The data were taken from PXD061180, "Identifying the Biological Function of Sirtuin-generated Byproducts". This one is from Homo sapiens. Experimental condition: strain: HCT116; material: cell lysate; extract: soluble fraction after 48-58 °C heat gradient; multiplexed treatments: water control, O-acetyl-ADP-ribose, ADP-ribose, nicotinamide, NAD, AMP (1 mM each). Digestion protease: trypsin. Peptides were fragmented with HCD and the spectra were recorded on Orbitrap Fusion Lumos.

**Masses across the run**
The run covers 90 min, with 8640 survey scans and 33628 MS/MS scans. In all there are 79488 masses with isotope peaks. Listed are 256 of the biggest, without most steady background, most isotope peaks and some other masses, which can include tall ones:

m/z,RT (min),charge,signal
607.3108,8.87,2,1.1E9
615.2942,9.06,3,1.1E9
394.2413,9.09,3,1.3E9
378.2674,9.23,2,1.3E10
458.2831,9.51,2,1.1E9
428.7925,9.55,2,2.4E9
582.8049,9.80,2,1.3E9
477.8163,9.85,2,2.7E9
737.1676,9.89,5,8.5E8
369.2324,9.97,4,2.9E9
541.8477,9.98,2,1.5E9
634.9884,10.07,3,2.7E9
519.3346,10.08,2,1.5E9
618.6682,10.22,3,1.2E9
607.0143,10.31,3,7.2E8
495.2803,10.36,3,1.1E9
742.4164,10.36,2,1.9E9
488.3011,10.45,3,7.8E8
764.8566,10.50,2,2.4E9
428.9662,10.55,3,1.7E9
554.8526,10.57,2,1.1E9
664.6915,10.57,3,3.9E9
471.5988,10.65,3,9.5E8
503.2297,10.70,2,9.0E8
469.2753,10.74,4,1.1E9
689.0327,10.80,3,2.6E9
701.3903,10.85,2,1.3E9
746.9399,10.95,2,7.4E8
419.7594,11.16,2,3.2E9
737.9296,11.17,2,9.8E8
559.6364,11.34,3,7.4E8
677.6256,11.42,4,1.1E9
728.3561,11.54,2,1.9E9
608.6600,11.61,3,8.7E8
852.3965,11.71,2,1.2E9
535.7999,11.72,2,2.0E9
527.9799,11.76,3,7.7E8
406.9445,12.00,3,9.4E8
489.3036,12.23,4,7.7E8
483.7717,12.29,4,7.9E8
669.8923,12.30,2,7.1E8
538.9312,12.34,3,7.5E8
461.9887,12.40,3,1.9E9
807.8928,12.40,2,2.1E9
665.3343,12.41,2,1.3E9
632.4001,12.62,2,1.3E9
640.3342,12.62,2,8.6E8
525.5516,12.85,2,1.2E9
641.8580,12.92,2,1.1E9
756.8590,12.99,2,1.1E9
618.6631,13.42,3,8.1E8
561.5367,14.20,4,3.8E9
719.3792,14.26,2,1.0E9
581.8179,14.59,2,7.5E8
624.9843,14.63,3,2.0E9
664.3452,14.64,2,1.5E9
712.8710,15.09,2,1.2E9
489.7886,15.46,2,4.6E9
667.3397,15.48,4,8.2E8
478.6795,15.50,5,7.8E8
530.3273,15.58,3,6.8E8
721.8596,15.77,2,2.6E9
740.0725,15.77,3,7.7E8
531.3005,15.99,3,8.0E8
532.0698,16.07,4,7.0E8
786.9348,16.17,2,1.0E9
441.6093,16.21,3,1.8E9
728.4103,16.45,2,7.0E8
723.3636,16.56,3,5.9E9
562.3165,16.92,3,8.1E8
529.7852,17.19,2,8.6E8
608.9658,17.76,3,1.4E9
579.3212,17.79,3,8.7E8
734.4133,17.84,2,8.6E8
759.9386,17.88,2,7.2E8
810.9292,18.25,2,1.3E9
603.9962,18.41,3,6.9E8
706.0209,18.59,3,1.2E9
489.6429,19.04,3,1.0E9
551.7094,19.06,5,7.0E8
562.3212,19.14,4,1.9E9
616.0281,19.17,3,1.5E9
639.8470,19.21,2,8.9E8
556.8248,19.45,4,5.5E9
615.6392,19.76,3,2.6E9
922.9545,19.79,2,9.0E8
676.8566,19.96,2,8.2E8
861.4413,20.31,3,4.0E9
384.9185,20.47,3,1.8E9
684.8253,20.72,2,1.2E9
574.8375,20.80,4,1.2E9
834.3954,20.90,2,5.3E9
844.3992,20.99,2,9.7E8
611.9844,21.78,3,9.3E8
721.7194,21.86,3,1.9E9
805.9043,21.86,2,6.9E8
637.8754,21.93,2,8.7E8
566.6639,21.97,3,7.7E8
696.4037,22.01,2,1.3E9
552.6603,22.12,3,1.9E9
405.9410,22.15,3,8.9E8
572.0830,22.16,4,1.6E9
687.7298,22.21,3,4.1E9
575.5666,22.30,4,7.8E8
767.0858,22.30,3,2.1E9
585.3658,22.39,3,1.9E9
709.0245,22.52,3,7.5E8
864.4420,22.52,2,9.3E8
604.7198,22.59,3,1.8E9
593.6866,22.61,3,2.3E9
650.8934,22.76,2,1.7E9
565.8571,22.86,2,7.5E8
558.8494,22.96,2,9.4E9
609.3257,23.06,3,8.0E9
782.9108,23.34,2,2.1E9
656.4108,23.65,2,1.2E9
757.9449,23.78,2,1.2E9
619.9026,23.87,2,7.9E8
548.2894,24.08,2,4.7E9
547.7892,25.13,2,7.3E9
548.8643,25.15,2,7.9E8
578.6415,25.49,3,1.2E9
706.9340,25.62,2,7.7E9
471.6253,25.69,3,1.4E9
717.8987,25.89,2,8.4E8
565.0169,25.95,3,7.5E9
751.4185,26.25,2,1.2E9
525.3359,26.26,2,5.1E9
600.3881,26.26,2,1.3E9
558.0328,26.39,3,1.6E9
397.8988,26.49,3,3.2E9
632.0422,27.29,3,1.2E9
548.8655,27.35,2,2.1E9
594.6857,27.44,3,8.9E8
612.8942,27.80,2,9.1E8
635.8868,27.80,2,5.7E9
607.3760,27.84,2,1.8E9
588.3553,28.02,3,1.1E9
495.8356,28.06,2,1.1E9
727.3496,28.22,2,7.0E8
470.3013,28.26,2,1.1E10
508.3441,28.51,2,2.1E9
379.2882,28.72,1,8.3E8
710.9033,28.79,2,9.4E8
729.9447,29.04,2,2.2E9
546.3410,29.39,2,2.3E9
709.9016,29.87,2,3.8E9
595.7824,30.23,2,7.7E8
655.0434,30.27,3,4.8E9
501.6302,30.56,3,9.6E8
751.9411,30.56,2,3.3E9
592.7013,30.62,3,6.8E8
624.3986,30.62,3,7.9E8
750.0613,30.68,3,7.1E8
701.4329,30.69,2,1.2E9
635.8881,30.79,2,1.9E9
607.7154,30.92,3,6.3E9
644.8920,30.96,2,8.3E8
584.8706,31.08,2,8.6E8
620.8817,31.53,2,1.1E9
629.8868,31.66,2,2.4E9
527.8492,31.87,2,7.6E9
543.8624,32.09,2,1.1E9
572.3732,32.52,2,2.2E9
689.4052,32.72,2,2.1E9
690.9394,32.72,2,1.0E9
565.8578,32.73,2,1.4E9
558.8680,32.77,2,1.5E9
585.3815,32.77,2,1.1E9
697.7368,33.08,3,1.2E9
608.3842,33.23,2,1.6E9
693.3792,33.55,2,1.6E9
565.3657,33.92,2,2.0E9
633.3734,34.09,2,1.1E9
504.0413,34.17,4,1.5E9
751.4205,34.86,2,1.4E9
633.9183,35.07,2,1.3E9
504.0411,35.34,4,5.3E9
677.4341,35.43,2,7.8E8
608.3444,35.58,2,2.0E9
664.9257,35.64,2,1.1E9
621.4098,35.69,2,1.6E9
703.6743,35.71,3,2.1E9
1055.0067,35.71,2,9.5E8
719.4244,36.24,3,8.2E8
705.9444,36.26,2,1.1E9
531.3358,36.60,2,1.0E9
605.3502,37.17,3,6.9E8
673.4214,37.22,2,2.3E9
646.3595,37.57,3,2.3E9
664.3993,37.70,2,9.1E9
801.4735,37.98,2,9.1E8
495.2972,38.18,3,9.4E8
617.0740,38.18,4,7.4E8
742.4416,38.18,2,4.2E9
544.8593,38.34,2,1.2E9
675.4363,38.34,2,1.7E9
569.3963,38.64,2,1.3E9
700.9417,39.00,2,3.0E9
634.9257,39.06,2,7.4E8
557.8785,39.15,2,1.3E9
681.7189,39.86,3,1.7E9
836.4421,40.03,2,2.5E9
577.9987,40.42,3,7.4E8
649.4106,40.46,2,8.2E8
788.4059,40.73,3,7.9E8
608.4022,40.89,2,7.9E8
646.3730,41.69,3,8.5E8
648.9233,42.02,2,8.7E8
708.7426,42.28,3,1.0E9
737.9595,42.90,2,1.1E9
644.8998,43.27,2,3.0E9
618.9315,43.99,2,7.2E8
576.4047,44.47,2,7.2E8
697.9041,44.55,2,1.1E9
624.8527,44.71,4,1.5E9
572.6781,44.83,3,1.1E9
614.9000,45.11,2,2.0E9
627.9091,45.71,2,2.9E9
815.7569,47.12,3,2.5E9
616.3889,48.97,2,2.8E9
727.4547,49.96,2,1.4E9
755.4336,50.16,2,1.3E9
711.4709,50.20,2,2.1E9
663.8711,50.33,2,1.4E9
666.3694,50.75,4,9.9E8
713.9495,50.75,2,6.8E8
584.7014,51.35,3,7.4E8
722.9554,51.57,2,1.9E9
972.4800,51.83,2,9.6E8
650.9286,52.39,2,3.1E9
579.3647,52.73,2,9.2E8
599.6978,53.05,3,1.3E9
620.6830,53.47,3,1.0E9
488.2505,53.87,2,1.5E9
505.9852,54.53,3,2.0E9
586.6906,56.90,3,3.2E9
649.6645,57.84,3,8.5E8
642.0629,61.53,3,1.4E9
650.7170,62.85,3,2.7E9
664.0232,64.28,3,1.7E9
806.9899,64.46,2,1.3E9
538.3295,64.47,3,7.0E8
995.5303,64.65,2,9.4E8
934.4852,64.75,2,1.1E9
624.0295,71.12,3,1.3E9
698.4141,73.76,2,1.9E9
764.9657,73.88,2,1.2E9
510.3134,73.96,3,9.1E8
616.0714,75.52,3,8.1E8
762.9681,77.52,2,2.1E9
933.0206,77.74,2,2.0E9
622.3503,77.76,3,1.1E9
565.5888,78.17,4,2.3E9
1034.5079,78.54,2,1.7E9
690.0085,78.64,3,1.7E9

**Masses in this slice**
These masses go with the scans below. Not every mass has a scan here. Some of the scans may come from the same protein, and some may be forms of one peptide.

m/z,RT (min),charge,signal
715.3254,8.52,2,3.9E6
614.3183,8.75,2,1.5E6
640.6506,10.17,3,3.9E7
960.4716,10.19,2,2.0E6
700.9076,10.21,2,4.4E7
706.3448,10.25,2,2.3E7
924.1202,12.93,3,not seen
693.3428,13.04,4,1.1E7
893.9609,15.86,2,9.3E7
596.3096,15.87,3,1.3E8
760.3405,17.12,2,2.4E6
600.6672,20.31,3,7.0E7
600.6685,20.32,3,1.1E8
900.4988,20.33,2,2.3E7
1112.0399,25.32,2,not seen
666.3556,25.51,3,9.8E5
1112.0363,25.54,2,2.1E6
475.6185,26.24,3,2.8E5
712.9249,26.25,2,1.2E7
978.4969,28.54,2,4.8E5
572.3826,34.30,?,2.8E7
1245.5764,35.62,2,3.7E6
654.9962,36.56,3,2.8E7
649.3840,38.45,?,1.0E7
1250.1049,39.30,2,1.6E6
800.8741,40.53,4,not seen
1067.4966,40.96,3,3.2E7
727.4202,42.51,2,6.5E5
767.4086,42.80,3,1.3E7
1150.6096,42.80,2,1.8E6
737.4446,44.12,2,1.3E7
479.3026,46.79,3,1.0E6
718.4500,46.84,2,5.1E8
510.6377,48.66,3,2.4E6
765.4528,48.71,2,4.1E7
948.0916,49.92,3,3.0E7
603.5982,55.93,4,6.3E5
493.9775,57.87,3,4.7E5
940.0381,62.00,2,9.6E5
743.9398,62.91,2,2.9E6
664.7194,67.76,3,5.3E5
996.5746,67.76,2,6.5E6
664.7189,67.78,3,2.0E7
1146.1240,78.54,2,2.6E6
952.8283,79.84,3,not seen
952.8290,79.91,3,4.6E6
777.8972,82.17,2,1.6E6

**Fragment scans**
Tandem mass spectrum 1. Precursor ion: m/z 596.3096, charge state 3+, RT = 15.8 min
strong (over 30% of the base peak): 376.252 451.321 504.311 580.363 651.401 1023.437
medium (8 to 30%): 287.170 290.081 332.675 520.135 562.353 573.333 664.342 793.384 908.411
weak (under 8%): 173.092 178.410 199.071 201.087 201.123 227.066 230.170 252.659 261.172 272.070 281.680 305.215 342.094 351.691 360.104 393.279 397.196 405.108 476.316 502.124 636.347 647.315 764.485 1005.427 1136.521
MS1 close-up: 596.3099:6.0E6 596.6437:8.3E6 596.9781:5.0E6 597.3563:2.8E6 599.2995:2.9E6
Assignments: [(451.32, "y1"), (580.36, "y2"), (651.40, "y3"), (764.49, "y4"), (376.25, "b1"), (504.31, "b2"), (664.34, "b3"), (793.38, "b4"), (908.41, "b5"), (1023.44, "b6"), (1136.52, "b7"), (562.35, "y2-H2O"), (281.68, "y2-H2O++"), (647.32, "b3-NH3"), (1005.43, "b6-H2O"), (476.32, "a2"), (636.35, "a3"), (173.09, "internal-AE-CO"), (201.09, "internal-AE"), (272.07, "internal-C(cam)E-H2O"), (290.08, "internal-C(cam)E"), (342.09, "internal-EDD-H2O"), (360.10, "internal-EDD"), (405.11, "internal-C(cam)ED"), (520.14, "internal-C(cam)EDD"), (305.22, "whole tag")]
Candidates, best first:
- (tmtpro)-AQC(cam)EDDLAEK(tmtpro), probability 0.99

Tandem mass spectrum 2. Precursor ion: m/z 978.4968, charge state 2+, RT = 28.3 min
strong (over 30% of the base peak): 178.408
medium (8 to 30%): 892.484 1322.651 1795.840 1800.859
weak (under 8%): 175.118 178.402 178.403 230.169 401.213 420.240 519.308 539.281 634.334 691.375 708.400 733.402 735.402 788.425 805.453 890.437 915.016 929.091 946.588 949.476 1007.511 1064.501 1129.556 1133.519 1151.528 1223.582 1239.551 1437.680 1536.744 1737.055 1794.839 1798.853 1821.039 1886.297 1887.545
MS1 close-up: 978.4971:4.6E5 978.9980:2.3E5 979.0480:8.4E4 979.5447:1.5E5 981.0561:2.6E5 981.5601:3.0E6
Assignments: [(175.12, "y1"), (401.21, "y3"), (708.40, "y6"), (805.45, "y7"), (892.48, "y8"), (1007.51, "y9"), (1223.58, "y11"), (1322.65, "y12"), (1437.68, "y13"), (1536.74, "y14"), (420.24, "b1"), (519.31, "b2"), (634.33, "b3"), (733.40, "b4"), (949.48, "b6"), (1064.50, "b7"), (1151.53, "b8"), (691.38, "y6-NH3"), (788.43, "y7-NH3"), (1133.52, "b8-H2O")]
Candidates, best first:
- (tmtpro)-DVDVSEDSPPPLPER, probability 0.99

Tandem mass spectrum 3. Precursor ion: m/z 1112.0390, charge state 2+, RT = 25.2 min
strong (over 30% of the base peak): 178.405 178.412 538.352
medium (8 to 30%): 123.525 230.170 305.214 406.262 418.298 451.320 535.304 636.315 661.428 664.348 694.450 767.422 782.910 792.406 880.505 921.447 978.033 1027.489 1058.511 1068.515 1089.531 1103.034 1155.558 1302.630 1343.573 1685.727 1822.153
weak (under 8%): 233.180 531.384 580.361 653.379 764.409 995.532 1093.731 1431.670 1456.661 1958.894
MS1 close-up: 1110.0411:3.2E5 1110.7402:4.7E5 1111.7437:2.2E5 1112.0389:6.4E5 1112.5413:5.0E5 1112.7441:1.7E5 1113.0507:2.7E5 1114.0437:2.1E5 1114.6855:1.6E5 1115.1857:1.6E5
Assignments: [(451.32, "y1"), (538.35, "y2"), (653.38, "y3"), (767.42, "y4"), (880.51, "y5"), (995.53, "y6"), (1155.56, "y7"), (1302.63, "y8"), (1431.67, "y9"), (406.26, "b1"), (535.30, "b2"), (664.35, "b3"), (792.41, "b4"), (921.45, "b5"), (1068.52, "b6"), (1343.57, "b8"), (1456.66, "b9"), (1685.73, "b11"), (764.41, "a4"), (1103.03, "p-H2O++"), (305.21, "whole tag")]
Candidates, best first:
- (tmtpro)-TEEQEFC(cam)DLNDSK(tmtpro), probability 0.99

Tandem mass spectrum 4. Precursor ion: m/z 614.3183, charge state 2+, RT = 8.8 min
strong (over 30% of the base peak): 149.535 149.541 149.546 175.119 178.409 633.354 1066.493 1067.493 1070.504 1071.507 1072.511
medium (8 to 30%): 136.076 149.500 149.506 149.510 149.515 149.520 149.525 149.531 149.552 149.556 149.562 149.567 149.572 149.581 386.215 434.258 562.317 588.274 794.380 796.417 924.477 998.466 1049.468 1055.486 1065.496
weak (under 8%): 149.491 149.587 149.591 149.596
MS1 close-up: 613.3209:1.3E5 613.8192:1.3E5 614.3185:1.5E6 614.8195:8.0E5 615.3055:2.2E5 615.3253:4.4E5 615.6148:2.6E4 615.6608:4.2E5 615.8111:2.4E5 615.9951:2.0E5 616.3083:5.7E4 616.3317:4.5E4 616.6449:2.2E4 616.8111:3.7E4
Assignments: [(175.12, "y1"), (794.38, "y6"), (434.26, "b1"), (562.32, "b2"), (633.35, "b3"), (796.42, "b4"), (924.48, "b5"), (136.08, "immonium Y")]
Candidates, best first:
- (tmtpro)-EQAYQER, probability 0.90

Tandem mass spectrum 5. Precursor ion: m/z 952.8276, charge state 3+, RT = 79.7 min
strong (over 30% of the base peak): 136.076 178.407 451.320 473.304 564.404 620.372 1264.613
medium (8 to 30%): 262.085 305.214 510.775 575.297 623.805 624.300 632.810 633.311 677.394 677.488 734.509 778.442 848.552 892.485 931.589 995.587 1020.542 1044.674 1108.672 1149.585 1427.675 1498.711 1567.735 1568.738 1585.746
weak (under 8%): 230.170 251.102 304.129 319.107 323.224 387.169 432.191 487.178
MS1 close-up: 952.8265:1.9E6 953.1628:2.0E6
Assignments: [(451.32, "y1"), (564.40, "y2"), (677.49, "y3"), (734.51, "y4"), (848.55, "y5"), (995.59, "y6"), (1108.67, "y7"), (473.30, "b2"), (620.37, "b3"), (677.39, "b4"), (778.44, "b5"), (892.49, "b6"), (1020.54, "b7"), (1149.59, "b8"), (1264.61, "b9"), (1427.68, "b10"), (1498.71, "b11"), (1585.75, "b12"), (931.59, "y6-CH4SO"), (1044.67, "y7-CH4SO"), (1567.74, "b12-H2O"), (251.10, "internal-SY"), (262.09, "internal-M(ox)N"), (319.11, "internal-M(ox)NG"), (432.19, "internal-IM(ox)NG"), (487.18, "internal-NQED"), (136.08, "immonium Y"), (305.21, "whole tag"), (1568.74, "b12-H2O isotope")]
Candidates, best first:
- (tmtpro)-PAFGTNQEDYASYIM(ox)NGIIK(tmtpro), probability 0.99

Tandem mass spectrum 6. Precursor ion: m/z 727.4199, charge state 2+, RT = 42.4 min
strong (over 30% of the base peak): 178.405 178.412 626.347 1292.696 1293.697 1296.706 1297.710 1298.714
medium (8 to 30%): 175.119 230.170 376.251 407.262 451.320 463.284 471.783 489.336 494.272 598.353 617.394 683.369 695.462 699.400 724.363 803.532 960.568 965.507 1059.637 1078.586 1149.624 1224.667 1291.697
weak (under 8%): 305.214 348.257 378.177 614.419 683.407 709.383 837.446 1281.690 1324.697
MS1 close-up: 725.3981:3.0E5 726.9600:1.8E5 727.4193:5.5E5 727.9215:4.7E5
Assignments: [(175.12, "y1"), (494.27, "y4"), (724.36, "y6"), (837.45, "y7"), (965.51, "y8"), (1078.59, "y9"), (376.25, "b1"), (489.34, "b2"), (617.39, "b3"), (960.57, "b6"), (1059.64, "b7"), (378.18, "y3-NH3"), (348.26, "a1"), (305.21, "whole tag")]
Candidates, best first:
- (tmtpro)-ALQLTEVYGR, probability 0.99

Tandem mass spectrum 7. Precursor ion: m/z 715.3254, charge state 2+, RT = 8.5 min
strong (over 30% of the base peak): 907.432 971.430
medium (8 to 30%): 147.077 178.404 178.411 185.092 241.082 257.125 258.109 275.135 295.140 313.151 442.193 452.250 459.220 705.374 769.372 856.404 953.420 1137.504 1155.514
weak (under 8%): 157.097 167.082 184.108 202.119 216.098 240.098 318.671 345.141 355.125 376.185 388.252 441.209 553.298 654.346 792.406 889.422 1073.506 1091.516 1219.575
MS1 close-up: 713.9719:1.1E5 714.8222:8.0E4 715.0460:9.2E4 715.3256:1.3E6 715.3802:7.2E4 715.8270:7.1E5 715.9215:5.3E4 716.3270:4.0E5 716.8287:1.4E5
Assignments: [(147.08, "y1"), (275.14, "y2"), (459.22, "y4"), (452.25, "b1"), (553.30, "b2"), (654.35, "b3"), (769.37, "b4"), (856.40, "b5"), (971.43, "b6"), (1155.51, "b8"), (257.13, "y2-H2O"), (258.11, "y2-NH3"), (345.14, "y3-NH3"), (441.21, "y4-H2O"), (442.19, "y4-NH3"), (705.37, "b4-CH4SO"), (792.41, "b5-CH4SO"), (907.43, "b6-CH4SO"), (953.42, "b6-H2O"), (1091.52, "b8-CH4SO"), (1137.50, "b8-H2O"), (1219.58, "b9-CH4SO"), (157.10, "internal-PS-CO"), (167.08, "internal-PS-H2O"), (185.09, "internal-PS"), (216.10, "internal-SQ"), (295.14, "internal-PSQ-H2O"), (313.15, "internal-PSQ")]
Candidates, best first:
- (tmtpro)-M(ox)TTDSDPSQQ, probability 0.99

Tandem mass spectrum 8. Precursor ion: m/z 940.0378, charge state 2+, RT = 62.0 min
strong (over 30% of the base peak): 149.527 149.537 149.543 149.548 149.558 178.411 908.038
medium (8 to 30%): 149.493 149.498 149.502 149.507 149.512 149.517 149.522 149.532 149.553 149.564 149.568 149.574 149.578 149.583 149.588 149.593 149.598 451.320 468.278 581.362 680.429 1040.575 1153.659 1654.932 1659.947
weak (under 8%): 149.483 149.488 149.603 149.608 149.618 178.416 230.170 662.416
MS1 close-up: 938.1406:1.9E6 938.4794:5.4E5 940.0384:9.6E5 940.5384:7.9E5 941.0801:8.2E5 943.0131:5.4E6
Assignments: [(451.32, "y1"), (468.28, "b1"), (581.36, "b2"), (680.43, "b3"), (1040.58, "b6"), (1153.66, "b7"), (662.42, "b3-H2O"), (908.04, "p-CH4SO++")]
Candidates, best first:
- (tmtpro)-YIVTC(cam)VIM(ox)QK(tmtpro), probability 0.90

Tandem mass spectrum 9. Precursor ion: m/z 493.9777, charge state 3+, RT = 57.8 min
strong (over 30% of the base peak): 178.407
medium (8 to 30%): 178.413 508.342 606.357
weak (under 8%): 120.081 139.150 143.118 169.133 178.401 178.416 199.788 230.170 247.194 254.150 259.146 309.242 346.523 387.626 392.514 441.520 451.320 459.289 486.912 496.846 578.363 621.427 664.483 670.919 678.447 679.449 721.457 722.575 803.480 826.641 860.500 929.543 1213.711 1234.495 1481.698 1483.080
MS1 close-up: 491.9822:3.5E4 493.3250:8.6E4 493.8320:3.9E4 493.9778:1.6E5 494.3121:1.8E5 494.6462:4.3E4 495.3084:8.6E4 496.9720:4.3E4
Assignments: none
Candidates, best first: no confident match

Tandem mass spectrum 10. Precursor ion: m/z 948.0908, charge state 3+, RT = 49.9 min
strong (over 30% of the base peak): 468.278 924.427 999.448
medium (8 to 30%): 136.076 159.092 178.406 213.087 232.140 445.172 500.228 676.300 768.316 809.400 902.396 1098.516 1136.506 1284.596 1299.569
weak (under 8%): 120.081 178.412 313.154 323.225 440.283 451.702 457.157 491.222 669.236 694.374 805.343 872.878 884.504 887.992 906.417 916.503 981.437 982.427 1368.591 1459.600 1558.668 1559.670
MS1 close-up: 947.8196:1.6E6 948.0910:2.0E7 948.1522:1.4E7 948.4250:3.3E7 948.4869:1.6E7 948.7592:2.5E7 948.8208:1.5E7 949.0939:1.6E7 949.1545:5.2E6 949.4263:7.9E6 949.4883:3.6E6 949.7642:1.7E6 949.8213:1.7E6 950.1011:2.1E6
Assignments: [(232.14, "y2"), (491.22, "y5"), (676.30, "y7"), (805.34, "y8"), (902.40, "y9"), (451.70, "y9++"), (999.45, "y10"), (500.23, "y10++"), (1098.52, "y11"), (1284.60, "y12"), (468.28, "b1"), (694.37, "b3"), (809.40, "b4"), (924.43, "b5"), (1136.51, "b7"), (1299.57, "b8"), (1459.60, "b9"), (1558.67, "b10"), (981.44, "y10-H2O"), (982.43, "y10-NH3"), (906.42, "b5-H2O"), (440.28, "a1"), (213.09, "internal-DP"), (457.16, "internal-PEDD"), (669.24, "internal-PEDDPD"), (136.08, "immonium Y"), (159.09, "immonium W"), (1559.67, "b10 isotope")]
Candidates, best first:
- (tmtpro)-YPEDDPDYC(cam)VWVPPEGQSGDGR, probability 0.99

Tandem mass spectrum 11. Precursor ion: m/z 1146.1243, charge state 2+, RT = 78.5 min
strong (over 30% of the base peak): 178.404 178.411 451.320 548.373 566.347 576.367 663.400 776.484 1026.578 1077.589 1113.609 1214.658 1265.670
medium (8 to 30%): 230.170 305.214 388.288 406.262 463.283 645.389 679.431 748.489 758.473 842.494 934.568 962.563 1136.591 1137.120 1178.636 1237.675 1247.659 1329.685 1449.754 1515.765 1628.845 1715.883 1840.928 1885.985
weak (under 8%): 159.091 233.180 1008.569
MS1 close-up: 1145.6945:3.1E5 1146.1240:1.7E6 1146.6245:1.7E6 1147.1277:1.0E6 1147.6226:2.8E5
Assignments: [(451.32, "y1"), (566.35, "y2"), (679.43, "y3"), (842.49, "y4"), (1026.58, "y6"), (1113.61, "y7"), (1214.66, "y8"), (1329.69, "y9"), (1515.77, "y10"), (1628.85, "y11"), (1715.88, "y12"), (1885.99, "y14"), (406.26, "b1"), (463.28, "b2"), (576.37, "b3"), (663.40, "b4"), (776.48, "b5"), (962.56, "b6"), (1077.59, "b7"), (1178.64, "b8"), (1265.67, "b9"), (1449.75, "b11"), (1840.93, "b14"), (1008.57, "y6-H2O"), (645.39, "b4-H2O"), (758.47, "b5-H2O"), (1247.66, "b9-H2O"), (548.37, "a3"), (748.49, "a5"), (934.57, "a6"), (1237.68, "a9"), (1137.12, "p-H2O++"), (159.09, "immonium W"), (305.21, "whole tag")]
Candidates, best first:
- (tmtpro)-TGLSLWDTSPSYIDK(tmtpro), probability 0.99

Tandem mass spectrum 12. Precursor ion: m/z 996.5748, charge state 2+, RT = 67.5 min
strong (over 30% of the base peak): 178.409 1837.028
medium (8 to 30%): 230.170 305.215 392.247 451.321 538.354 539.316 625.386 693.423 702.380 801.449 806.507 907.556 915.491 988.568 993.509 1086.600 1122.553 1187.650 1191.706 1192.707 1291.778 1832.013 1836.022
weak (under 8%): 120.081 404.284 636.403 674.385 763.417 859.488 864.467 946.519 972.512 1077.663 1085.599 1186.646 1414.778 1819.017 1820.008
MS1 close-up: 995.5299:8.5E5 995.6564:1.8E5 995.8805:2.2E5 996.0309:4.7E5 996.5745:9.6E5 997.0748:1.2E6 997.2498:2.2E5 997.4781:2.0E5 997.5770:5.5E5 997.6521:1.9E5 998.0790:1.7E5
Assignments: [(451.32, "y1"), (636.40, "y3"), (693.42, "y4"), (806.51, "y5"), (907.56, "y6"), (1077.66, "y8"), (1191.71, "y9"), (392.25, "b1"), (539.32, "b2"), (702.38, "b3"), (801.45, "b4"), (915.49, "b5"), (972.51, "b6"), (1085.60, "b7"), (1186.65, "b8"), (674.39, "a3"), (120.08, "immonium F"), (305.22, "whole tag"), (1192.71, "y9 isotope")]
Candidates, best first:
- (tmtpro)-SFYVNGLTLGGQK(tmtpro), probability 0.99

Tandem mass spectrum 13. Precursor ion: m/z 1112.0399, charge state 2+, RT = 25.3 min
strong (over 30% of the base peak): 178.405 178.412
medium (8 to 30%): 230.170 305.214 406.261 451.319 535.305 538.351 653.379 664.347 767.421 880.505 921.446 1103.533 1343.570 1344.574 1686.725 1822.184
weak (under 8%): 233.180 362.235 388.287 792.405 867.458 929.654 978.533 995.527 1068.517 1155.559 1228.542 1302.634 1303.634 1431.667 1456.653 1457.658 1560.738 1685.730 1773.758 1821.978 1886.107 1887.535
Same precursor as scan 3 and at about the same time. Shared peaks include scan 3's y2, y3, y4, y5, y6, y7, y8 and y9.
Assignments: [(451.32, "y1"), (538.35, "y2"), (653.38, "y3"), (767.42, "y4"), (880.51, "y5"), (995.53, "y6"), (1155.56, "y7"), (1302.63, "y8"), (1431.67, "y9"), (406.26, "b1"), (535.31, "b2"), (664.35, "b3"), (792.41, "b4"), (921.45, "b5"), (1068.52, "b6"), (1228.54, "b7"), (1343.57, "b8"), (1456.65, "b9"), (1685.73, "b11"), (1103.53, "p-NH3++"), (305.21, "whole tag"), (1303.63, "y8 isotope"), (1344.57, "b8 isotope"), (1457.66, "b9 isotope")]
Candidates, best first:
- (tmtpro)-TEEQEFC(cam)DLNDSK(tmtpro), probability 0.99

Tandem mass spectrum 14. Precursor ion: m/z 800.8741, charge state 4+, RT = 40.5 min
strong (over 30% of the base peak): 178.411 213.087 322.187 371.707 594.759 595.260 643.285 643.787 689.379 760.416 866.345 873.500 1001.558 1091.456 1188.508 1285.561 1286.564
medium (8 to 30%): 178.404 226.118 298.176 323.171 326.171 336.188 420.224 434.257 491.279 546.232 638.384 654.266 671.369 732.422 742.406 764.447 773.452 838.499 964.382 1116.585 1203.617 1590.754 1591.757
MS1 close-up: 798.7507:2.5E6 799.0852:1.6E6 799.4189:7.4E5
Assignments: [(322.19, "y2"), (654.27, "y5"), (866.35, "y7"), (1091.46, "y9"), (546.23, "y9++"), (1188.51, "y10"), (594.76, "y10++"), (1285.56, "y11"), (643.29, "y11++"), (434.26, "b1"), (491.28, "b2"), (689.38, "b4"), (760.42, "b5"), (873.50, "b6"), (1001.56, "b7"), (1116.59, "b8"), (1203.62, "b9"), (1590.75, "b13"), (671.37, "b4-H2O"), (742.41, "b5-H2O"), (732.42, "a5"), (213.09, "internal-PD"), (226.12, "internal-PQ"), (323.17, "internal-PPQ"), (326.17, "internal-PDI"), (420.22, "internal-PPPQ"), (595.26, "y10++ isotope"), (643.79, "y11++ isotope"), (1286.56, "y11 isotope"), (1591.76, "b13 isotope")]
Candidates, best first:
- (tmtpro)-EGPTALQDSNSGEPDIPPPQPDC(cam)GDFR, probability 0.99

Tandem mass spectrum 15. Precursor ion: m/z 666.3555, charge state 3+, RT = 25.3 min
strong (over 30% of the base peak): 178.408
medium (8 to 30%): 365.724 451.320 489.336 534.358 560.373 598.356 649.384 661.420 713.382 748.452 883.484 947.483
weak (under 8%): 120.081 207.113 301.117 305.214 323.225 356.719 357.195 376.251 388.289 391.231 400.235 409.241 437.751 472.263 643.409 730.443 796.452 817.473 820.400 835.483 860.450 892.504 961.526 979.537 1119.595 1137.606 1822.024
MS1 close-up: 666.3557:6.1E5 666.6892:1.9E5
Assignments: [(451.32, "y1"), (598.36, "y2"), (713.38, "y3"), (357.20, "y3++"), (860.45, "y4"), (947.48, "y5"), (376.25, "b1"), (489.34, "b2"), (560.37, "b3"), (661.42, "b4"), (748.45, "b5"), (835.48, "b6"), (892.50, "b7"), (979.54, "b8"), (1137.61, "b10"), (534.36, "y2-CH4SO"), (649.38, "y3-CH4SO"), (796.45, "y4-CH4SO"), (883.48, "y5-CH4SO"), (643.41, "b4-H2O"), (730.44, "b5-H2O"), (817.47, "b6-H2O"), (961.53, "b8-H2O"), (1119.60, "b10-H2O"), (120.08, "immonium F"), (305.21, "whole tag")]
Candidates, best first:
- (tmtpro)-ALATSSGSASFDM(ox)K(tmtpro), probability 0.99

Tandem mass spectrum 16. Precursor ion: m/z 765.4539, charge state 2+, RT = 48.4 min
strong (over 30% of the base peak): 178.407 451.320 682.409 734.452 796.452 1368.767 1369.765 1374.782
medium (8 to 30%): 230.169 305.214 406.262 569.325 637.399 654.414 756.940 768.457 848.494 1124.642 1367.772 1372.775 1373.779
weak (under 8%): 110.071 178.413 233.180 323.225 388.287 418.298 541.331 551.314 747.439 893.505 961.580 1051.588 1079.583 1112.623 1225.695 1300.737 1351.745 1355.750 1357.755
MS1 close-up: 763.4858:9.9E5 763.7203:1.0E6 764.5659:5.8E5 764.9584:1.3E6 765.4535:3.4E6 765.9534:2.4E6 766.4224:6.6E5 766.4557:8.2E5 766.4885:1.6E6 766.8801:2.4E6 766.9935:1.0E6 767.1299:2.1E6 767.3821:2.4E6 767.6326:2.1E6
Assignments: [(451.32, "y1"), (637.40, "y2"), (734.45, "y3"), (848.49, "y4"), (961.58, "y5"), (1124.64, "y6"), (406.26, "b1"), (569.33, "b2"), (682.41, "b3"), (796.45, "b4"), (893.51, "b5"), (1079.58, "b6"), (551.31, "b2-H2O"), (541.33, "a2"), (654.41, "a3"), (768.46, "a4"), (1051.59, "a6"), (756.94, "p-NH3++"), (305.21, "whole tag")]
Candidates, best first:
- (tmtpro)-TYLNPWK(tmtpro), probability 0.99

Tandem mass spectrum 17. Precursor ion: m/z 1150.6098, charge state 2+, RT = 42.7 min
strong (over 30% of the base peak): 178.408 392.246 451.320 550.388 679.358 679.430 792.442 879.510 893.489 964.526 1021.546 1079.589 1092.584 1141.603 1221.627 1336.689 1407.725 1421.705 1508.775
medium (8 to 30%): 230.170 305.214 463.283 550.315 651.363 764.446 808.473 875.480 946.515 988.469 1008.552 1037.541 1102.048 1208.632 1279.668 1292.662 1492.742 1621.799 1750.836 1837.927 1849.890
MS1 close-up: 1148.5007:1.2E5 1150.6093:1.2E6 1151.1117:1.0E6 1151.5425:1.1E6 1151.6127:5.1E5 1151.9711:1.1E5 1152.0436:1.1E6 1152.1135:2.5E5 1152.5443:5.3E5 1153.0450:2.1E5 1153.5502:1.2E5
Assignments: [(451.32, "y1"), (550.39, "y2"), (679.43, "y3"), (808.47, "y4"), (879.51, "y5"), (1008.55, "y6"), (1079.59, "y7"), (1208.63, "y8"), (1279.67, "y9"), (1336.69, "y10"), (1407.73, "y11"), (1508.78, "y12"), (1837.93, "y15"), (392.25, "b1"), (463.28, "b2"), (550.32, "b3"), (679.36, "b4"), (792.44, "b5"), (893.49, "b6"), (964.53, "b7"), (1021.55, "b8"), (1092.58, "b9"), (1221.63, "b10"), (1292.66, "b11"), (1421.71, "b12"), (1492.74, "b13"), (1621.80, "b14"), (1750.84, "b15"), (1849.89, "b16"), (875.48, "b6-H2O"), (946.52, "b7-H2O"), (651.36, "a4"), (764.45, "a5"), (1141.60, "p-H2O++"), (305.21, "whole tag")]
Candidates, best first:
- (tmtpro)-SASELTAGAEAEAEEVK(tmtpro), probability 0.99

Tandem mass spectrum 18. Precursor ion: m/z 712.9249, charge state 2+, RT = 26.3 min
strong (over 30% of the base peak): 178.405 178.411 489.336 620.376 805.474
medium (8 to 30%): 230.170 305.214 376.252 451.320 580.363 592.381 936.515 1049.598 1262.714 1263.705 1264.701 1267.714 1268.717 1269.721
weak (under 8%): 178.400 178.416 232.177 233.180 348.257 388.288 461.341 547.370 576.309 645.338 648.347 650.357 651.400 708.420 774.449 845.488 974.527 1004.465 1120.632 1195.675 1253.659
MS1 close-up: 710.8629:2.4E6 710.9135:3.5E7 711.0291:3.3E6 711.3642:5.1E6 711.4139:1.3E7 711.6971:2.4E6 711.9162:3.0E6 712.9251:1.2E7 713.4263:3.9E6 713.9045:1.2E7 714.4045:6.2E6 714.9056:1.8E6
Assignments: [(451.32, "y1"), (580.36, "y2"), (651.40, "y3"), (708.42, "y4"), (805.47, "y5"), (936.52, "y6"), (1049.60, "y7"), (376.25, "b1"), (489.34, "b2"), (620.38, "b3"), (774.45, "b5"), (845.49, "b6"), (974.53, "b7"), (348.26, "a1"), (461.34, "a2"), (592.38, "a3"), (305.21, "whole tag")]
Candidates, best first:
- (tmtpro)-ALMPGAEK(tmtpro), probability 0.99

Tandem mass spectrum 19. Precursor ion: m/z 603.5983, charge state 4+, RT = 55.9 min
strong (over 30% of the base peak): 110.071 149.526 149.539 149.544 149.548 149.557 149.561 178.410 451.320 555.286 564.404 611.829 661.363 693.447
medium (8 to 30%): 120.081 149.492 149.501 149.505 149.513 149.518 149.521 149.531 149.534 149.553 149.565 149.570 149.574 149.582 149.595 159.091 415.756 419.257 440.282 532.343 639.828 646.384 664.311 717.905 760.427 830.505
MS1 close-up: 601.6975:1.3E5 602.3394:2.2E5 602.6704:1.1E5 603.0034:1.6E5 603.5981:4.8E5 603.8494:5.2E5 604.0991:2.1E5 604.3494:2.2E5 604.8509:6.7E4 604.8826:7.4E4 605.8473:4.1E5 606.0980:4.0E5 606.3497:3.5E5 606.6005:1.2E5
Assignments: [(451.32, "y1"), (564.40, "y2"), (693.45, "y3"), (830.51, "y4"), (415.76, "y4++"), (419.26, "b1"), (532.34, "b2"), (646.38, "b3"), (760.43, "b4"), (555.29, "b7++"), (611.83, "b8++"), (661.36, "b9++"), (717.91, "b10++"), (110.07, "immonium H"), (120.08, "immonium F")]
Candidates, best first:
- (tmtpro)-NLNNPHDIVIFHELK(tmtpro), probability 0.99

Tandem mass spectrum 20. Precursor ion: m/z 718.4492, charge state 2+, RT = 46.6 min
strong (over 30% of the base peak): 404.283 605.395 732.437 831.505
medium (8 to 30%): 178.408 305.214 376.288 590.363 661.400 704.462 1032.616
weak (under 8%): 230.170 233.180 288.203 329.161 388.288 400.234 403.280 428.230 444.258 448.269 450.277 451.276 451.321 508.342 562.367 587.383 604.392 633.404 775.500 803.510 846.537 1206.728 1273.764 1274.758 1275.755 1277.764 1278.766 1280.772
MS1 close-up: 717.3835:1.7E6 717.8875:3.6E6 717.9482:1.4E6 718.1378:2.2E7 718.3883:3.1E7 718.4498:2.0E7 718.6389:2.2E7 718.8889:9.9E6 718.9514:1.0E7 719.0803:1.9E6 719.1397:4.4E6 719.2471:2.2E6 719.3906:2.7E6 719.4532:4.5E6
Assignments: [(451.32, "y1"), (508.34, "y2"), (605.40, "y3"), (704.46, "y4"), (775.50, "y5"), (846.54, "y6"), (1032.62, "y7"), (404.28, "b1"), (590.36, "b2"), (661.40, "b3"), (732.44, "b4"), (831.51, "b5"), (587.38, "y3-H2O"), (376.29, "a1"), (562.37, "a2"), (633.40, "a3"), (803.51, "a5"), (329.16, "internal-WAA"), (428.23, "internal-WAAV"), (305.21, "whole tag")]
Candidates, best first:
- (tmtpro)-VWAAVPGK(tmtpro), probability 0.99

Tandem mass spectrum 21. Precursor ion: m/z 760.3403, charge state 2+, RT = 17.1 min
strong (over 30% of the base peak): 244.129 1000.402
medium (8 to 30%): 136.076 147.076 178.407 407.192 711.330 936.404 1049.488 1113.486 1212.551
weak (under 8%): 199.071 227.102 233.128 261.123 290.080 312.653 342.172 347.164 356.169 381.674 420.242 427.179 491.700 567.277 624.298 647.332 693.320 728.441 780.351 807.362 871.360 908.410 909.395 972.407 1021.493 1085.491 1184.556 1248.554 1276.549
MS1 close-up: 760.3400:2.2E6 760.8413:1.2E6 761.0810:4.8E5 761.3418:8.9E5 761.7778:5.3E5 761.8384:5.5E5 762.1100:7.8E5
Assignments: [(147.08, "y1"), (244.13, "y2"), (407.19, "y3"), (420.24, "b1"), (567.28, "b2"), (624.30, "b3"), (711.33, "b4"), (871.36, "b5"), (1000.40, "b6"), (1113.49, "b7"), (1276.55, "b8"), (227.10, "y2-NH3"), (647.33, "b4-CH4SO"), (693.32, "b4-H2O"), (807.36, "b5-CH4SO"), (936.40, "b6-CH4SO"), (1049.49, "b7-CH4SO"), (1212.55, "b8-CH4SO"), (972.41, "a6"), (1085.49, "a7"), (1248.55, "a8"), (233.13, "internal-YP-CO"), (261.12, "internal-YP"), (290.08, "internal-C(cam)E"), (136.08, "immonium Y")]
Candidates, best first:
- (tmtpro)-DM(ox)GSC(cam)EIYPQ, probability 0.99

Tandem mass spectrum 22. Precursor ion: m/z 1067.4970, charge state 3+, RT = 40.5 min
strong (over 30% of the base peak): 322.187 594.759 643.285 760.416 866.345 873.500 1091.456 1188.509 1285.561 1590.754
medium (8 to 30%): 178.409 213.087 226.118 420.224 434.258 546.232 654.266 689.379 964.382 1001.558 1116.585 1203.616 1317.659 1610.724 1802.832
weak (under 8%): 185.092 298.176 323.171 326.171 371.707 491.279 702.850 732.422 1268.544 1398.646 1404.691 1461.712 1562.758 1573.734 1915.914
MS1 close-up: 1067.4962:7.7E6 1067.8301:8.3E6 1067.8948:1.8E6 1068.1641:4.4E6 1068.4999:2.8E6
The same neutral mass as scan 14, in a different charge state and at about the same time. The peaks in common include that scan's y5, y7, y9, y9++, y10, y10++, y11 and y11++.
Assignments: [(322.19, "y2"), (654.27, "y5"), (866.35, "y7"), (1091.46, "y9"), (546.23, "y9++"), (1188.51, "y10"), (594.76, "y10++"), (1285.56, "y11"), (643.29, "y11++"), (1398.65, "y12"), (1610.72, "y14"), (434.26, "b1"), (491.28, "b2"), (689.38, "b4"), (760.42, "b5"), (873.50, "b6"), (1001.56, "b7"), (1116.59, "b8"), (1203.62, "b9"), (1317.66, "b10"), (1404.69, "b11"), (1461.71, "b12"), (1590.75, "b13"), (1802.83, "b15"), (1915.91, "b16"), (1268.54, "y11-NH3"), (1573.73, "b13-NH3"), (732.42, "a5"), (1562.76, "a13"), (185.09, "internal-PD-CO"), (213.09, "internal-PD"), (226.12, "internal-PQ"), (323.17, "internal-PPQ"), (326.17, "internal-PDI"), (420.22, "internal-PPPQ")]
Candidates, best first:
- (tmtpro)-EGPTALQDSNSGEPDIPPPQPDC(cam)GDFR, probability 0.99

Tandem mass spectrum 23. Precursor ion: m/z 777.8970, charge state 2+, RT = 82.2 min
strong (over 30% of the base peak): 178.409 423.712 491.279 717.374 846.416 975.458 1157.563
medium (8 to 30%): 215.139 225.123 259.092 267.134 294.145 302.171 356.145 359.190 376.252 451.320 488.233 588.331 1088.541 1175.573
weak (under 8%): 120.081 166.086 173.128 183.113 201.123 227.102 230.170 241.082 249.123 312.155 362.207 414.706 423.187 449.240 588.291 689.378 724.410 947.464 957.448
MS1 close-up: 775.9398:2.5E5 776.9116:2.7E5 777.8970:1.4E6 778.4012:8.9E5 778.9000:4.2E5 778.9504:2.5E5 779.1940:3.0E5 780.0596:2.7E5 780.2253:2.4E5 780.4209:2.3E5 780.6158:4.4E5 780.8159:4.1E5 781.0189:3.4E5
Assignments: [(166.09, "y1"), (267.13, "y2"), (376.25, "b1"), (491.28, "b2"), (588.33, "b3"), (717.37, "b4"), (846.42, "b5"), (975.46, "b6"), (1088.54, "b7"), (1175.57, "b8"), (249.12, "y2-H2O"), (362.21, "y3-H2O"), (449.24, "y4-H2O"), (957.45, "b6-H2O"), (1157.56, "b8-H2O"), (689.38, "a4"), (947.46, "a6"), (173.13, "internal-LS-CO"), (183.11, "internal-LS-H2O"), (201.12, "internal-LS"), (215.14, "internal-LT"), (227.10, "internal-PE"), (241.08, "internal-EE-H2O"), (259.09, "internal-EE"), (302.17, "internal-SLT"), (356.15, "internal-PEE"), (120.08, "immonium F")]
Candidates, best first:
- (tmtpro)-ADPEEELSLTF, probability 0.99

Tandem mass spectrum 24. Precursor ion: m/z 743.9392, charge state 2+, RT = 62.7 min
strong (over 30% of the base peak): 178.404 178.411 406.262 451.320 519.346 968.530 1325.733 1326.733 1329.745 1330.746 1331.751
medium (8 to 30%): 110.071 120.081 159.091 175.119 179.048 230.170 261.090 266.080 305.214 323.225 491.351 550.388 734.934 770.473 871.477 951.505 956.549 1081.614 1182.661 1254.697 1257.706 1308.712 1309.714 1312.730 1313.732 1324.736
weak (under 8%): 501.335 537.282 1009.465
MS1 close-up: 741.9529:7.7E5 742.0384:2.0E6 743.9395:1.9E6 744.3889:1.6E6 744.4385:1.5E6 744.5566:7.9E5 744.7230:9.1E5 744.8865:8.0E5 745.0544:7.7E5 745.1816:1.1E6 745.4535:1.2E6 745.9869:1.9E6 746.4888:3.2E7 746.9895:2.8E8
Assignments: [(175.12, "y1"), (871.48, "y8"), (968.53, "y9"), (1081.61, "y10"), (406.26, "b1"), (519.35, "b2"), (770.47, "b5"), (956.55, "b6"), (951.51, "y9-NH3"), (501.34, "b2-H2O"), (491.35, "a2"), (734.93, "p-H2O++"), (537.28, "internal-PPGWV"), (159.09, "immonium W"), (305.21, "whole tag")]
Candidates, best first:
- (tmtpro)-TLPPGWVSLGR, probability 0.99

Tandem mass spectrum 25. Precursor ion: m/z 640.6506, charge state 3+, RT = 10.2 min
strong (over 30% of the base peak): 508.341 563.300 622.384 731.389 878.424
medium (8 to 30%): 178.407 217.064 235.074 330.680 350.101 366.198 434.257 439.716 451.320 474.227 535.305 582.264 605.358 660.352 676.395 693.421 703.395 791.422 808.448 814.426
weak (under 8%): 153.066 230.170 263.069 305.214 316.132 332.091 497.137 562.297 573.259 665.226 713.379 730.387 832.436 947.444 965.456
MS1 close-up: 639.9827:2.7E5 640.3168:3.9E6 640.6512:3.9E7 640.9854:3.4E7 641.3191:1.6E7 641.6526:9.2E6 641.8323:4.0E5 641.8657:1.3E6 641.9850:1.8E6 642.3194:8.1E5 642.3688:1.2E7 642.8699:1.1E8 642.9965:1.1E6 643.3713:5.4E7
Assignments: [(451.32, "y1"), (508.34, "y2"), (622.38, "y3"), (693.42, "y4"), (808.45, "y5"), (434.26, "b1"), (563.30, "b2"), (660.35, "b3"), (731.39, "b4"), (878.42, "b5"), (965.46, "b6"), (605.36, "y3-NH3"), (676.40, "y4-NH3"), (791.42, "y5-NH3"), (713.38, "b4-H2O"), (814.43, "b5-CH4SO"), (947.44, "b6-H2O"), (535.31, "a2"), (703.40, "a4"), (217.06, "internal-M(ox)S-H2O"), (235.07, "internal-M(ox)S"), (263.07, "internal-M(ox)D"), (316.13, "internal-PAM(ox)"), (332.09, "internal-SM(ox)D-H2O"), (350.10, "internal-SM(ox)D"), (497.14, "internal-M(ox)SM(ox)D"), (665.23, "internal-PAM(ox)SM(ox)D"), (305.21, "whole tag")]
Candidates, best first:
- (tmtpro)-EEPAM(ox)SM(ox)DANGK(tmtpro), probability 0.99

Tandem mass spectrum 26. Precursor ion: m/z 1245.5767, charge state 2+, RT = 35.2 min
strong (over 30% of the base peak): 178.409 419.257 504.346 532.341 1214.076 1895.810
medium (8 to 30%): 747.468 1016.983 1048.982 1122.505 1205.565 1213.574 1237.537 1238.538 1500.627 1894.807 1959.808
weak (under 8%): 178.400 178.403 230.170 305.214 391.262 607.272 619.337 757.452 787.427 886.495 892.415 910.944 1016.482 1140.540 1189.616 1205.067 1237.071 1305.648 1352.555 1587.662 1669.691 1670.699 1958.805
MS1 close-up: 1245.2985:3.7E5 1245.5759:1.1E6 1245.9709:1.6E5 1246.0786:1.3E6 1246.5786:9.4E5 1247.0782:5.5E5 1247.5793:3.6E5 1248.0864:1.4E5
Assignments: [(607.27, "y5"), (892.42, "y7"), (1122.51, "y9"), (1237.54, "y10"), (1352.56, "y11"), (1958.81, "y16"), (419.26, "b1"), (532.34, "b2"), (757.45, "b4"), (1669.69, "y14-CH4SO"), (1894.81, "y16-CH4SO"), (1189.62, "b8-CH4SO"), (391.26, "a1"), (504.35, "a2"), (1213.57, "p-CH4SO++"), (305.21, "whole tag"), (1238.54, "y10 isotope"), (1670.70, "y14-CH4SO isotope")]
Candidates, best first:
- (tmtpro)-NIPQM(ox)SFDDTEREPDQTF, probability 0.90

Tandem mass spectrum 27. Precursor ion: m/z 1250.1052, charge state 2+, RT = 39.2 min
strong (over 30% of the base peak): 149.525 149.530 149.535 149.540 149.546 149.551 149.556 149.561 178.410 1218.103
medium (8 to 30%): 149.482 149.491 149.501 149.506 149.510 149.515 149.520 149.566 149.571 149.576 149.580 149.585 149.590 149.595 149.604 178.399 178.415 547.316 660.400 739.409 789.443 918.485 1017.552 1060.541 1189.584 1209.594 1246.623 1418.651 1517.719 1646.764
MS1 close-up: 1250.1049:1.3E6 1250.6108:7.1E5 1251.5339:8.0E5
Assignments: [(547.32, "b3"), (660.40, "b4"), (789.44, "b5"), (918.49, "b6"), (1017.55, "b7"), (1246.62, "b9"), (739.41, "y7-CH4SO"), (1060.54, "y10-CH4SO"), (1189.58, "y11-CH4SO"), (1418.65, "y13-CH4SO"), (1517.72, "y14-CH4SO"), (1646.76, "y15-CH4SO"), (1218.10, "p-CH4SO++")]
Candidates, best first:
- (tmtpro)-GANLEEVNDEGYTPLM(ox)EAAR, probability 0.90

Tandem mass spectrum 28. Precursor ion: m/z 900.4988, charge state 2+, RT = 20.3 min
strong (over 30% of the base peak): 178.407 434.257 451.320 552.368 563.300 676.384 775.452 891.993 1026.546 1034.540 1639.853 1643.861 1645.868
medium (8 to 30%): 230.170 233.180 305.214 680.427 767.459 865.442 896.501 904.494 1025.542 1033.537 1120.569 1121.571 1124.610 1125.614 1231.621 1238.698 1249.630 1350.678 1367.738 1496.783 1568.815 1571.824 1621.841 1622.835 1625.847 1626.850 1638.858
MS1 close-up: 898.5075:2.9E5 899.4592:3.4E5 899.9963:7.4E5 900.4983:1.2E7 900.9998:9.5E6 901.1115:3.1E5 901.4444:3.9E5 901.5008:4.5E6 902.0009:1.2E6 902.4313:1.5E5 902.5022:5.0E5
Assignments: [(451.32, "y1"), (552.37, "y2"), (680.43, "y3"), (767.46, "y4"), (896.50, "y5"), (1025.54, "y6"), (1124.61, "y7"), (434.26, "b1"), (563.30, "b2"), (676.38, "b3"), (775.45, "b4"), (904.49, "b5"), (1033.54, "b6"), (1120.57, "b7"), (305.21, "whole tag"), (1026.55, "y6 isotope"), (1121.57, "b7 isotope")]
Candidates, best first:
- (tmtpro)-EELVEESQTK(tmtpro), probability 0.99

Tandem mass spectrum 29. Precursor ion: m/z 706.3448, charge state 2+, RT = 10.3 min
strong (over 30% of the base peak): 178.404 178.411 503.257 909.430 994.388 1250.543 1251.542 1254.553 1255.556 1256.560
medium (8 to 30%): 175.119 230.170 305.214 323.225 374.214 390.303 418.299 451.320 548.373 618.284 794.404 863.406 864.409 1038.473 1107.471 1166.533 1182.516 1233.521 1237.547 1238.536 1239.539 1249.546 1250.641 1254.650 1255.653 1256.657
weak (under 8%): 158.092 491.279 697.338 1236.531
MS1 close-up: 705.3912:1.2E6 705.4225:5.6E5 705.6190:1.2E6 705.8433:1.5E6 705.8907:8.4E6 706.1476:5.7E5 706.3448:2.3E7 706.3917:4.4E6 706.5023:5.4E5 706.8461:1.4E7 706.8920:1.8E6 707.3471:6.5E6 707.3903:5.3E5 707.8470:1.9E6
Assignments: [(175.12, "y1"), (374.21, "y3"), (503.26, "y4"), (618.28, "y5"), (994.39, "y8"), (418.30, "b1"), (794.40, "b4"), (909.43, "b5"), (1038.47, "b6"), (1166.53, "b7"), (158.09, "y1-NH3"), (390.30, "a1"), (697.34, "p-H2O++"), (305.21, "whole tag")]
Candidates, best first:
- (tmtpro)-ISC(cam)EDEQAR, probability 0.99

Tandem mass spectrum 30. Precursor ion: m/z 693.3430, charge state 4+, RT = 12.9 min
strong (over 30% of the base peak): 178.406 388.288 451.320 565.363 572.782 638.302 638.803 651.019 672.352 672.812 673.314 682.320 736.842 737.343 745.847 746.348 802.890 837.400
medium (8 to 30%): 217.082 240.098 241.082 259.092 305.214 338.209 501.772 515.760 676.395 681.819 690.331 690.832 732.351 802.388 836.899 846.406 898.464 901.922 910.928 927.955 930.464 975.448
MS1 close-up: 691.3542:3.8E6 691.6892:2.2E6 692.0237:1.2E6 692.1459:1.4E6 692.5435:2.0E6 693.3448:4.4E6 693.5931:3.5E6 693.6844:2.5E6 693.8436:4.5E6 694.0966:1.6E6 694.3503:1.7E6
Assignments: [(451.32, "y1"), (565.36, "y2"), (515.76, "b6++"), (572.78, "b7++"), (638.30, "b8++"), (681.82, "b9++"), (745.85, "b10++"), (802.39, "b11++"), (676.40, "y3-NH3"), (672.81, "b9-H2O++"), (736.84, "b10-H2O++"), (836.90, "b12-H2O++"), (837.40, "b12-NH3++"), (901.92, "b13-NH3++"), (217.08, "internal-SE"), (241.08, "internal-EE-H2O"), (259.09, "internal-EE"), (305.21, "whole tag"), (638.80, "b8++ isotope"), (673.31, "b9-H2O++ isotope"), (682.32, "b9++ isotope"), (737.34, "b10-H2O++ isotope"), (746.35, "b10++ isotope"), (802.89, "b11++ isotope")]
Candidates, best first:
- (tmtpro)-ETQTHENMSQLSEEEQNK(tmtpro), probability 0.90

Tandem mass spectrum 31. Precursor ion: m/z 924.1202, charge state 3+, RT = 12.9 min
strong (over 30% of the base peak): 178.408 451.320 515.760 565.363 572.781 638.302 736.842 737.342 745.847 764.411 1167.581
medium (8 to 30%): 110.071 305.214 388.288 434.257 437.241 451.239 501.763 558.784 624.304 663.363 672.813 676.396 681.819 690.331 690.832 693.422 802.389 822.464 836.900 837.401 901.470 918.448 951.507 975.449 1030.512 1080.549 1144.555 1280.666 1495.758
The same neutral mass as scan 30, at another charge and at about the same time. The peaks in common include scan 30's b6++, b7++, b8++, b9++, b10++, b11++, y1 and y2.
Assignments: [(451.32, "y1"), (565.36, "y2"), (693.42, "y3"), (822.46, "y4"), (951.51, "y5"), (1080.55, "y6"), (1167.58, "y7"), (1280.67, "y8"), (1495.76, "y10"), (434.26, "b1"), (663.36, "b3"), (764.41, "b4"), (901.47, "b5"), (451.24, "b5++"), (1030.51, "b6"), (515.76, "b6++"), (1144.56, "b7"), (572.78, "b7++"), (638.30, "b8++"), (681.82, "b9++"), (745.85, "b10++"), (802.39, "b11++"), (676.40, "y3-NH3"), (672.81, "b9-H2O++"), (736.84, "b10-H2O++"), (836.90, "b12-H2O++"), (918.45, "p-NH3+++"), (110.07, "immonium H"), (305.21, "whole tag"), (737.34, "b10-H2O++ isotope"), (837.40, "b12-H2O++ isotope")]
Candidates, best first:
- (tmtpro)-ETQTHENMSQLSEEEQNK(tmtpro), probability 0.99

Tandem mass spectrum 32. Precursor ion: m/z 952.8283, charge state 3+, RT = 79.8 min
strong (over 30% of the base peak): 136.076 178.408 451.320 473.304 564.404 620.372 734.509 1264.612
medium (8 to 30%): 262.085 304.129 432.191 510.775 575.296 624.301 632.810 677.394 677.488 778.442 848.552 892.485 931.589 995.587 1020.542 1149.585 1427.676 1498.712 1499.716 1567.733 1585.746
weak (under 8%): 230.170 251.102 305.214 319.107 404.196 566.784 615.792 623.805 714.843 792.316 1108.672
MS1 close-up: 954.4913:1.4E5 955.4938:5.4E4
The same precursor as scan 5 and at about the same time. The peaks in common include that scan's b12, y1, y2, y3, y4, y5, y6 and y7.
Assignments: [(451.32, "y1"), (564.40, "y2"), (677.49, "y3"), (734.51, "y4"), (848.55, "y5"), (995.59, "y6"), (1108.67, "y7"), (473.30, "b2"), (620.37, "b3"), (677.39, "b4"), (778.44, "b5"), (892.49, "b6"), (1020.54, "b7"), (1149.59, "b8"), (1264.61, "b9"), (1427.68, "b10"), (1498.71, "b11"), (1585.75, "b12"), (931.59, "y6-CH4SO"), (1567.73, "b12-H2O"), (251.10, "internal-SY"), (262.09, "internal-M(ox)N"), (319.11, "internal-M(ox)NG"), (432.19, "internal-IM(ox)NG"), (136.08, "immonium Y"), (305.21, "whole tag"), (1499.72, "b11 isotope")]
Candidates, best first:
- (tmtpro)-PAFGTNQEDYASYIM(ox)NGIIK(tmtpro), probability 0.99

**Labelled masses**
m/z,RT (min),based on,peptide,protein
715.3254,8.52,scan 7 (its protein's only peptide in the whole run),(tmtpro)-M(ox)TTDSDPSQQ,ITSN2 (rests on one peptide)
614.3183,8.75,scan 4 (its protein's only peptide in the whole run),(tmtpro)-EQAYQER,AQR (rests on one peptide)
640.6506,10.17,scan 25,(tmtpro)-EEPAM(ox)SM(ox)DANGK(tmtpro),COPB2
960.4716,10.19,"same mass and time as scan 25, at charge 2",(tmtpro)-EEPAM(ox)SM(ox)DANGK(tmtpro),COPB2
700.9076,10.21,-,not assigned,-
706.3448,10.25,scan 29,(tmtpro)-ISC(cam)EDEQAR,PTPN12
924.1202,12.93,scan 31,(tmtpro)-ETQTHENMSQLSEEEQNK(tmtpro),SLC4A1AP
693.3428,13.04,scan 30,(tmtpro)-ETQTHENMSQLSEEEQNK(tmtpro),SLC4A1AP
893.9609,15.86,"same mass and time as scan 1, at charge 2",(tmtpro)-AQC(cam)EDDLAEK(tmtpro),ASPH
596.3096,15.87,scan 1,(tmtpro)-AQC(cam)EDDLAEK(tmtpro),ASPH
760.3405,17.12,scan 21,(tmtpro)-DM(ox)GSC(cam)EIYPQ,COPB2
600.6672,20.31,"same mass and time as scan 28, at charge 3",(tmtpro)-EELVEESQTK(tmtpro),PUDP
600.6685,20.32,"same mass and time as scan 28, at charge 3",(tmtpro)-EELVEESQTK(tmtpro),PUDP
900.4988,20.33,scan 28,(tmtpro)-EELVEESQTK(tmtpro),PUDP
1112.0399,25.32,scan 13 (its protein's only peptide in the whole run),(tmtpro)-TEEQEFC(cam)DLNDSK(tmtpro),DTWD1 (rests on one peptide)
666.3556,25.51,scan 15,(tmtpro)-ALATSSGSASFDM(ox)K(tmtpro),PUDP
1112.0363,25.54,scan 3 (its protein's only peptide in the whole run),(tmtpro)-TEEQEFC(cam)DLNDSK(tmtpro),DTWD1 (rests on one peptide)
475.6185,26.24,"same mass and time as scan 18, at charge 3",(tmtpro)-ALMPGAEK(tmtpro),PUDP
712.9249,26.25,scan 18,(tmtpro)-ALMPGAEK(tmtpro),PUDP
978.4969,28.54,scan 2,(tmtpro)-DVDVSEDSPPPLPER,PTPN12
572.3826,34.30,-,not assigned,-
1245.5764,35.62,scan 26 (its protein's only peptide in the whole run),(tmtpro)-NIPQM(ox)SFDDTEREPDQTF,PITHD1 (rests on one peptide)
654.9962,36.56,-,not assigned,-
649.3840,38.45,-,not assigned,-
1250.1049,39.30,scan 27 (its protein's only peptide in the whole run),(tmtpro)-GANLEEVNDEGYTPLM(ox)EAAR,ANKHD1 (rests on one peptide)
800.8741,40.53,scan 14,(tmtpro)-EGPTALQDSNSGEPDIPPPQPDC(cam)GDFR,SLC4A1AP
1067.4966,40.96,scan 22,(tmtpro)-EGPTALQDSNSGEPDIPPPQPDC(cam)GDFR,SLC4A1AP
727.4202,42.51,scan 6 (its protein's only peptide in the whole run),(tmtpro)-ALQLTEVYGR,ZFYVE26 (rests on one peptide)
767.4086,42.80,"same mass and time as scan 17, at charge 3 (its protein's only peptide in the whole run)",(tmtpro)-SASELTAGAEAEAEEVK(tmtpro),TSPYL1 (rests on one peptide)
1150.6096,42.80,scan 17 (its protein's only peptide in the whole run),(tmtpro)-SASELTAGAEAEAEEVK(tmtpro),TSPYL1 (rests on one peptide)
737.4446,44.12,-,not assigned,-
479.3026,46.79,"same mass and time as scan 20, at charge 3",(tmtpro)-VWAAVPGK(tmtpro),PFN1
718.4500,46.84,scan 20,(tmtpro)-VWAAVPGK(tmtpro),PFN1
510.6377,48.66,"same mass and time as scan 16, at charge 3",(tmtpro)-TYLNPWK(tmtpro),CHEK1
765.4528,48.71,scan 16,(tmtpro)-TYLNPWK(tmtpro),CHEK1
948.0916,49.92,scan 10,(tmtpro)-YPEDDPDYC(cam)VWVPPEGQSGDGR,SLC4A1AP
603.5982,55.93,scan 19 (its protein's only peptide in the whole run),(tmtpro)-NLNNPHDIVIFHELK(tmtpro),LRP8 (rests on one peptide)
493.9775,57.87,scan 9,not assigned,-
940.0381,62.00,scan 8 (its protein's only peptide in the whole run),(tmtpro)-YIVTC(cam)VIM(ox)QK(tmtpro),DYNLT1 (rests on one peptide)
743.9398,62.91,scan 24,(tmtpro)-TLPPGWVSLGR,TPP1
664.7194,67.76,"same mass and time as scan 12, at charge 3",(tmtpro)-SFYVNGLTLGGQK(tmtpro),PFN1
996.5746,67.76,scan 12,(tmtpro)-SFYVNGLTLGGQK(tmtpro),PFN1
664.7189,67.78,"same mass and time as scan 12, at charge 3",(tmtpro)-SFYVNGLTLGGQK(tmtpro),PFN1
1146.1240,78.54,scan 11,(tmtpro)-TGLSLWDTSPSYIDK(tmtpro),CHEK1
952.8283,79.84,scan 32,(tmtpro)-PAFGTNQEDYASYIM(ox)NGIIK(tmtpro),NSF
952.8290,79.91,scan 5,(tmtpro)-PAFGTNQEDYASYIM(ox)NGIIK(tmtpro),NSF
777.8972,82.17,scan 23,(tmtpro)-ADPEEELSLTF,TPP1

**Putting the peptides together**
- Scans 2 and 29: 2 peptides of Tyrosine-protein phosphatase non-receptor type 12 (PTPN12, Q05209). These scans cover residues 162-170 and 666-680 of its 780 residues.
- Scans 10, 14, 22, 30 and 31: 3 peptides of Kanadaptin (SLC4A1AP, Q9BWU0). These scans cover residues 49-75, 647-664 and 712-733 of its 742 residues.
- Scans 11 and 16: 2 peptides of Serine/threonine-protein kinase Chk1 (CHEK1, O14757). These scans cover residues 226-232 and 323-337 of its 476 residues.
- Scans 12 and 20: 2 peptides of Profilin-1 (PFN1, P07737). These scans cover residues 31-38 and 58-70 of its 140 residues.
- Scans 15, 18 and 28: 3 peptides of Pseudouridine-5'-phosphatase (PUDP, Q08623). These scans cover residues 72-81, 90-97 and 110-123 of its 228 residues.
- Scans 21 and 25: 2 peptides of Coatomer subunit beta' (COPB2, P35606). These scans cover residues 302-313 and 347-356 of its 906 residues.
- Scans 23 and 24: 2 peptides of Tripeptidyl-peptidase 1 (TPP1, O14773). These scans cover residues 30-51 of its 563 residues.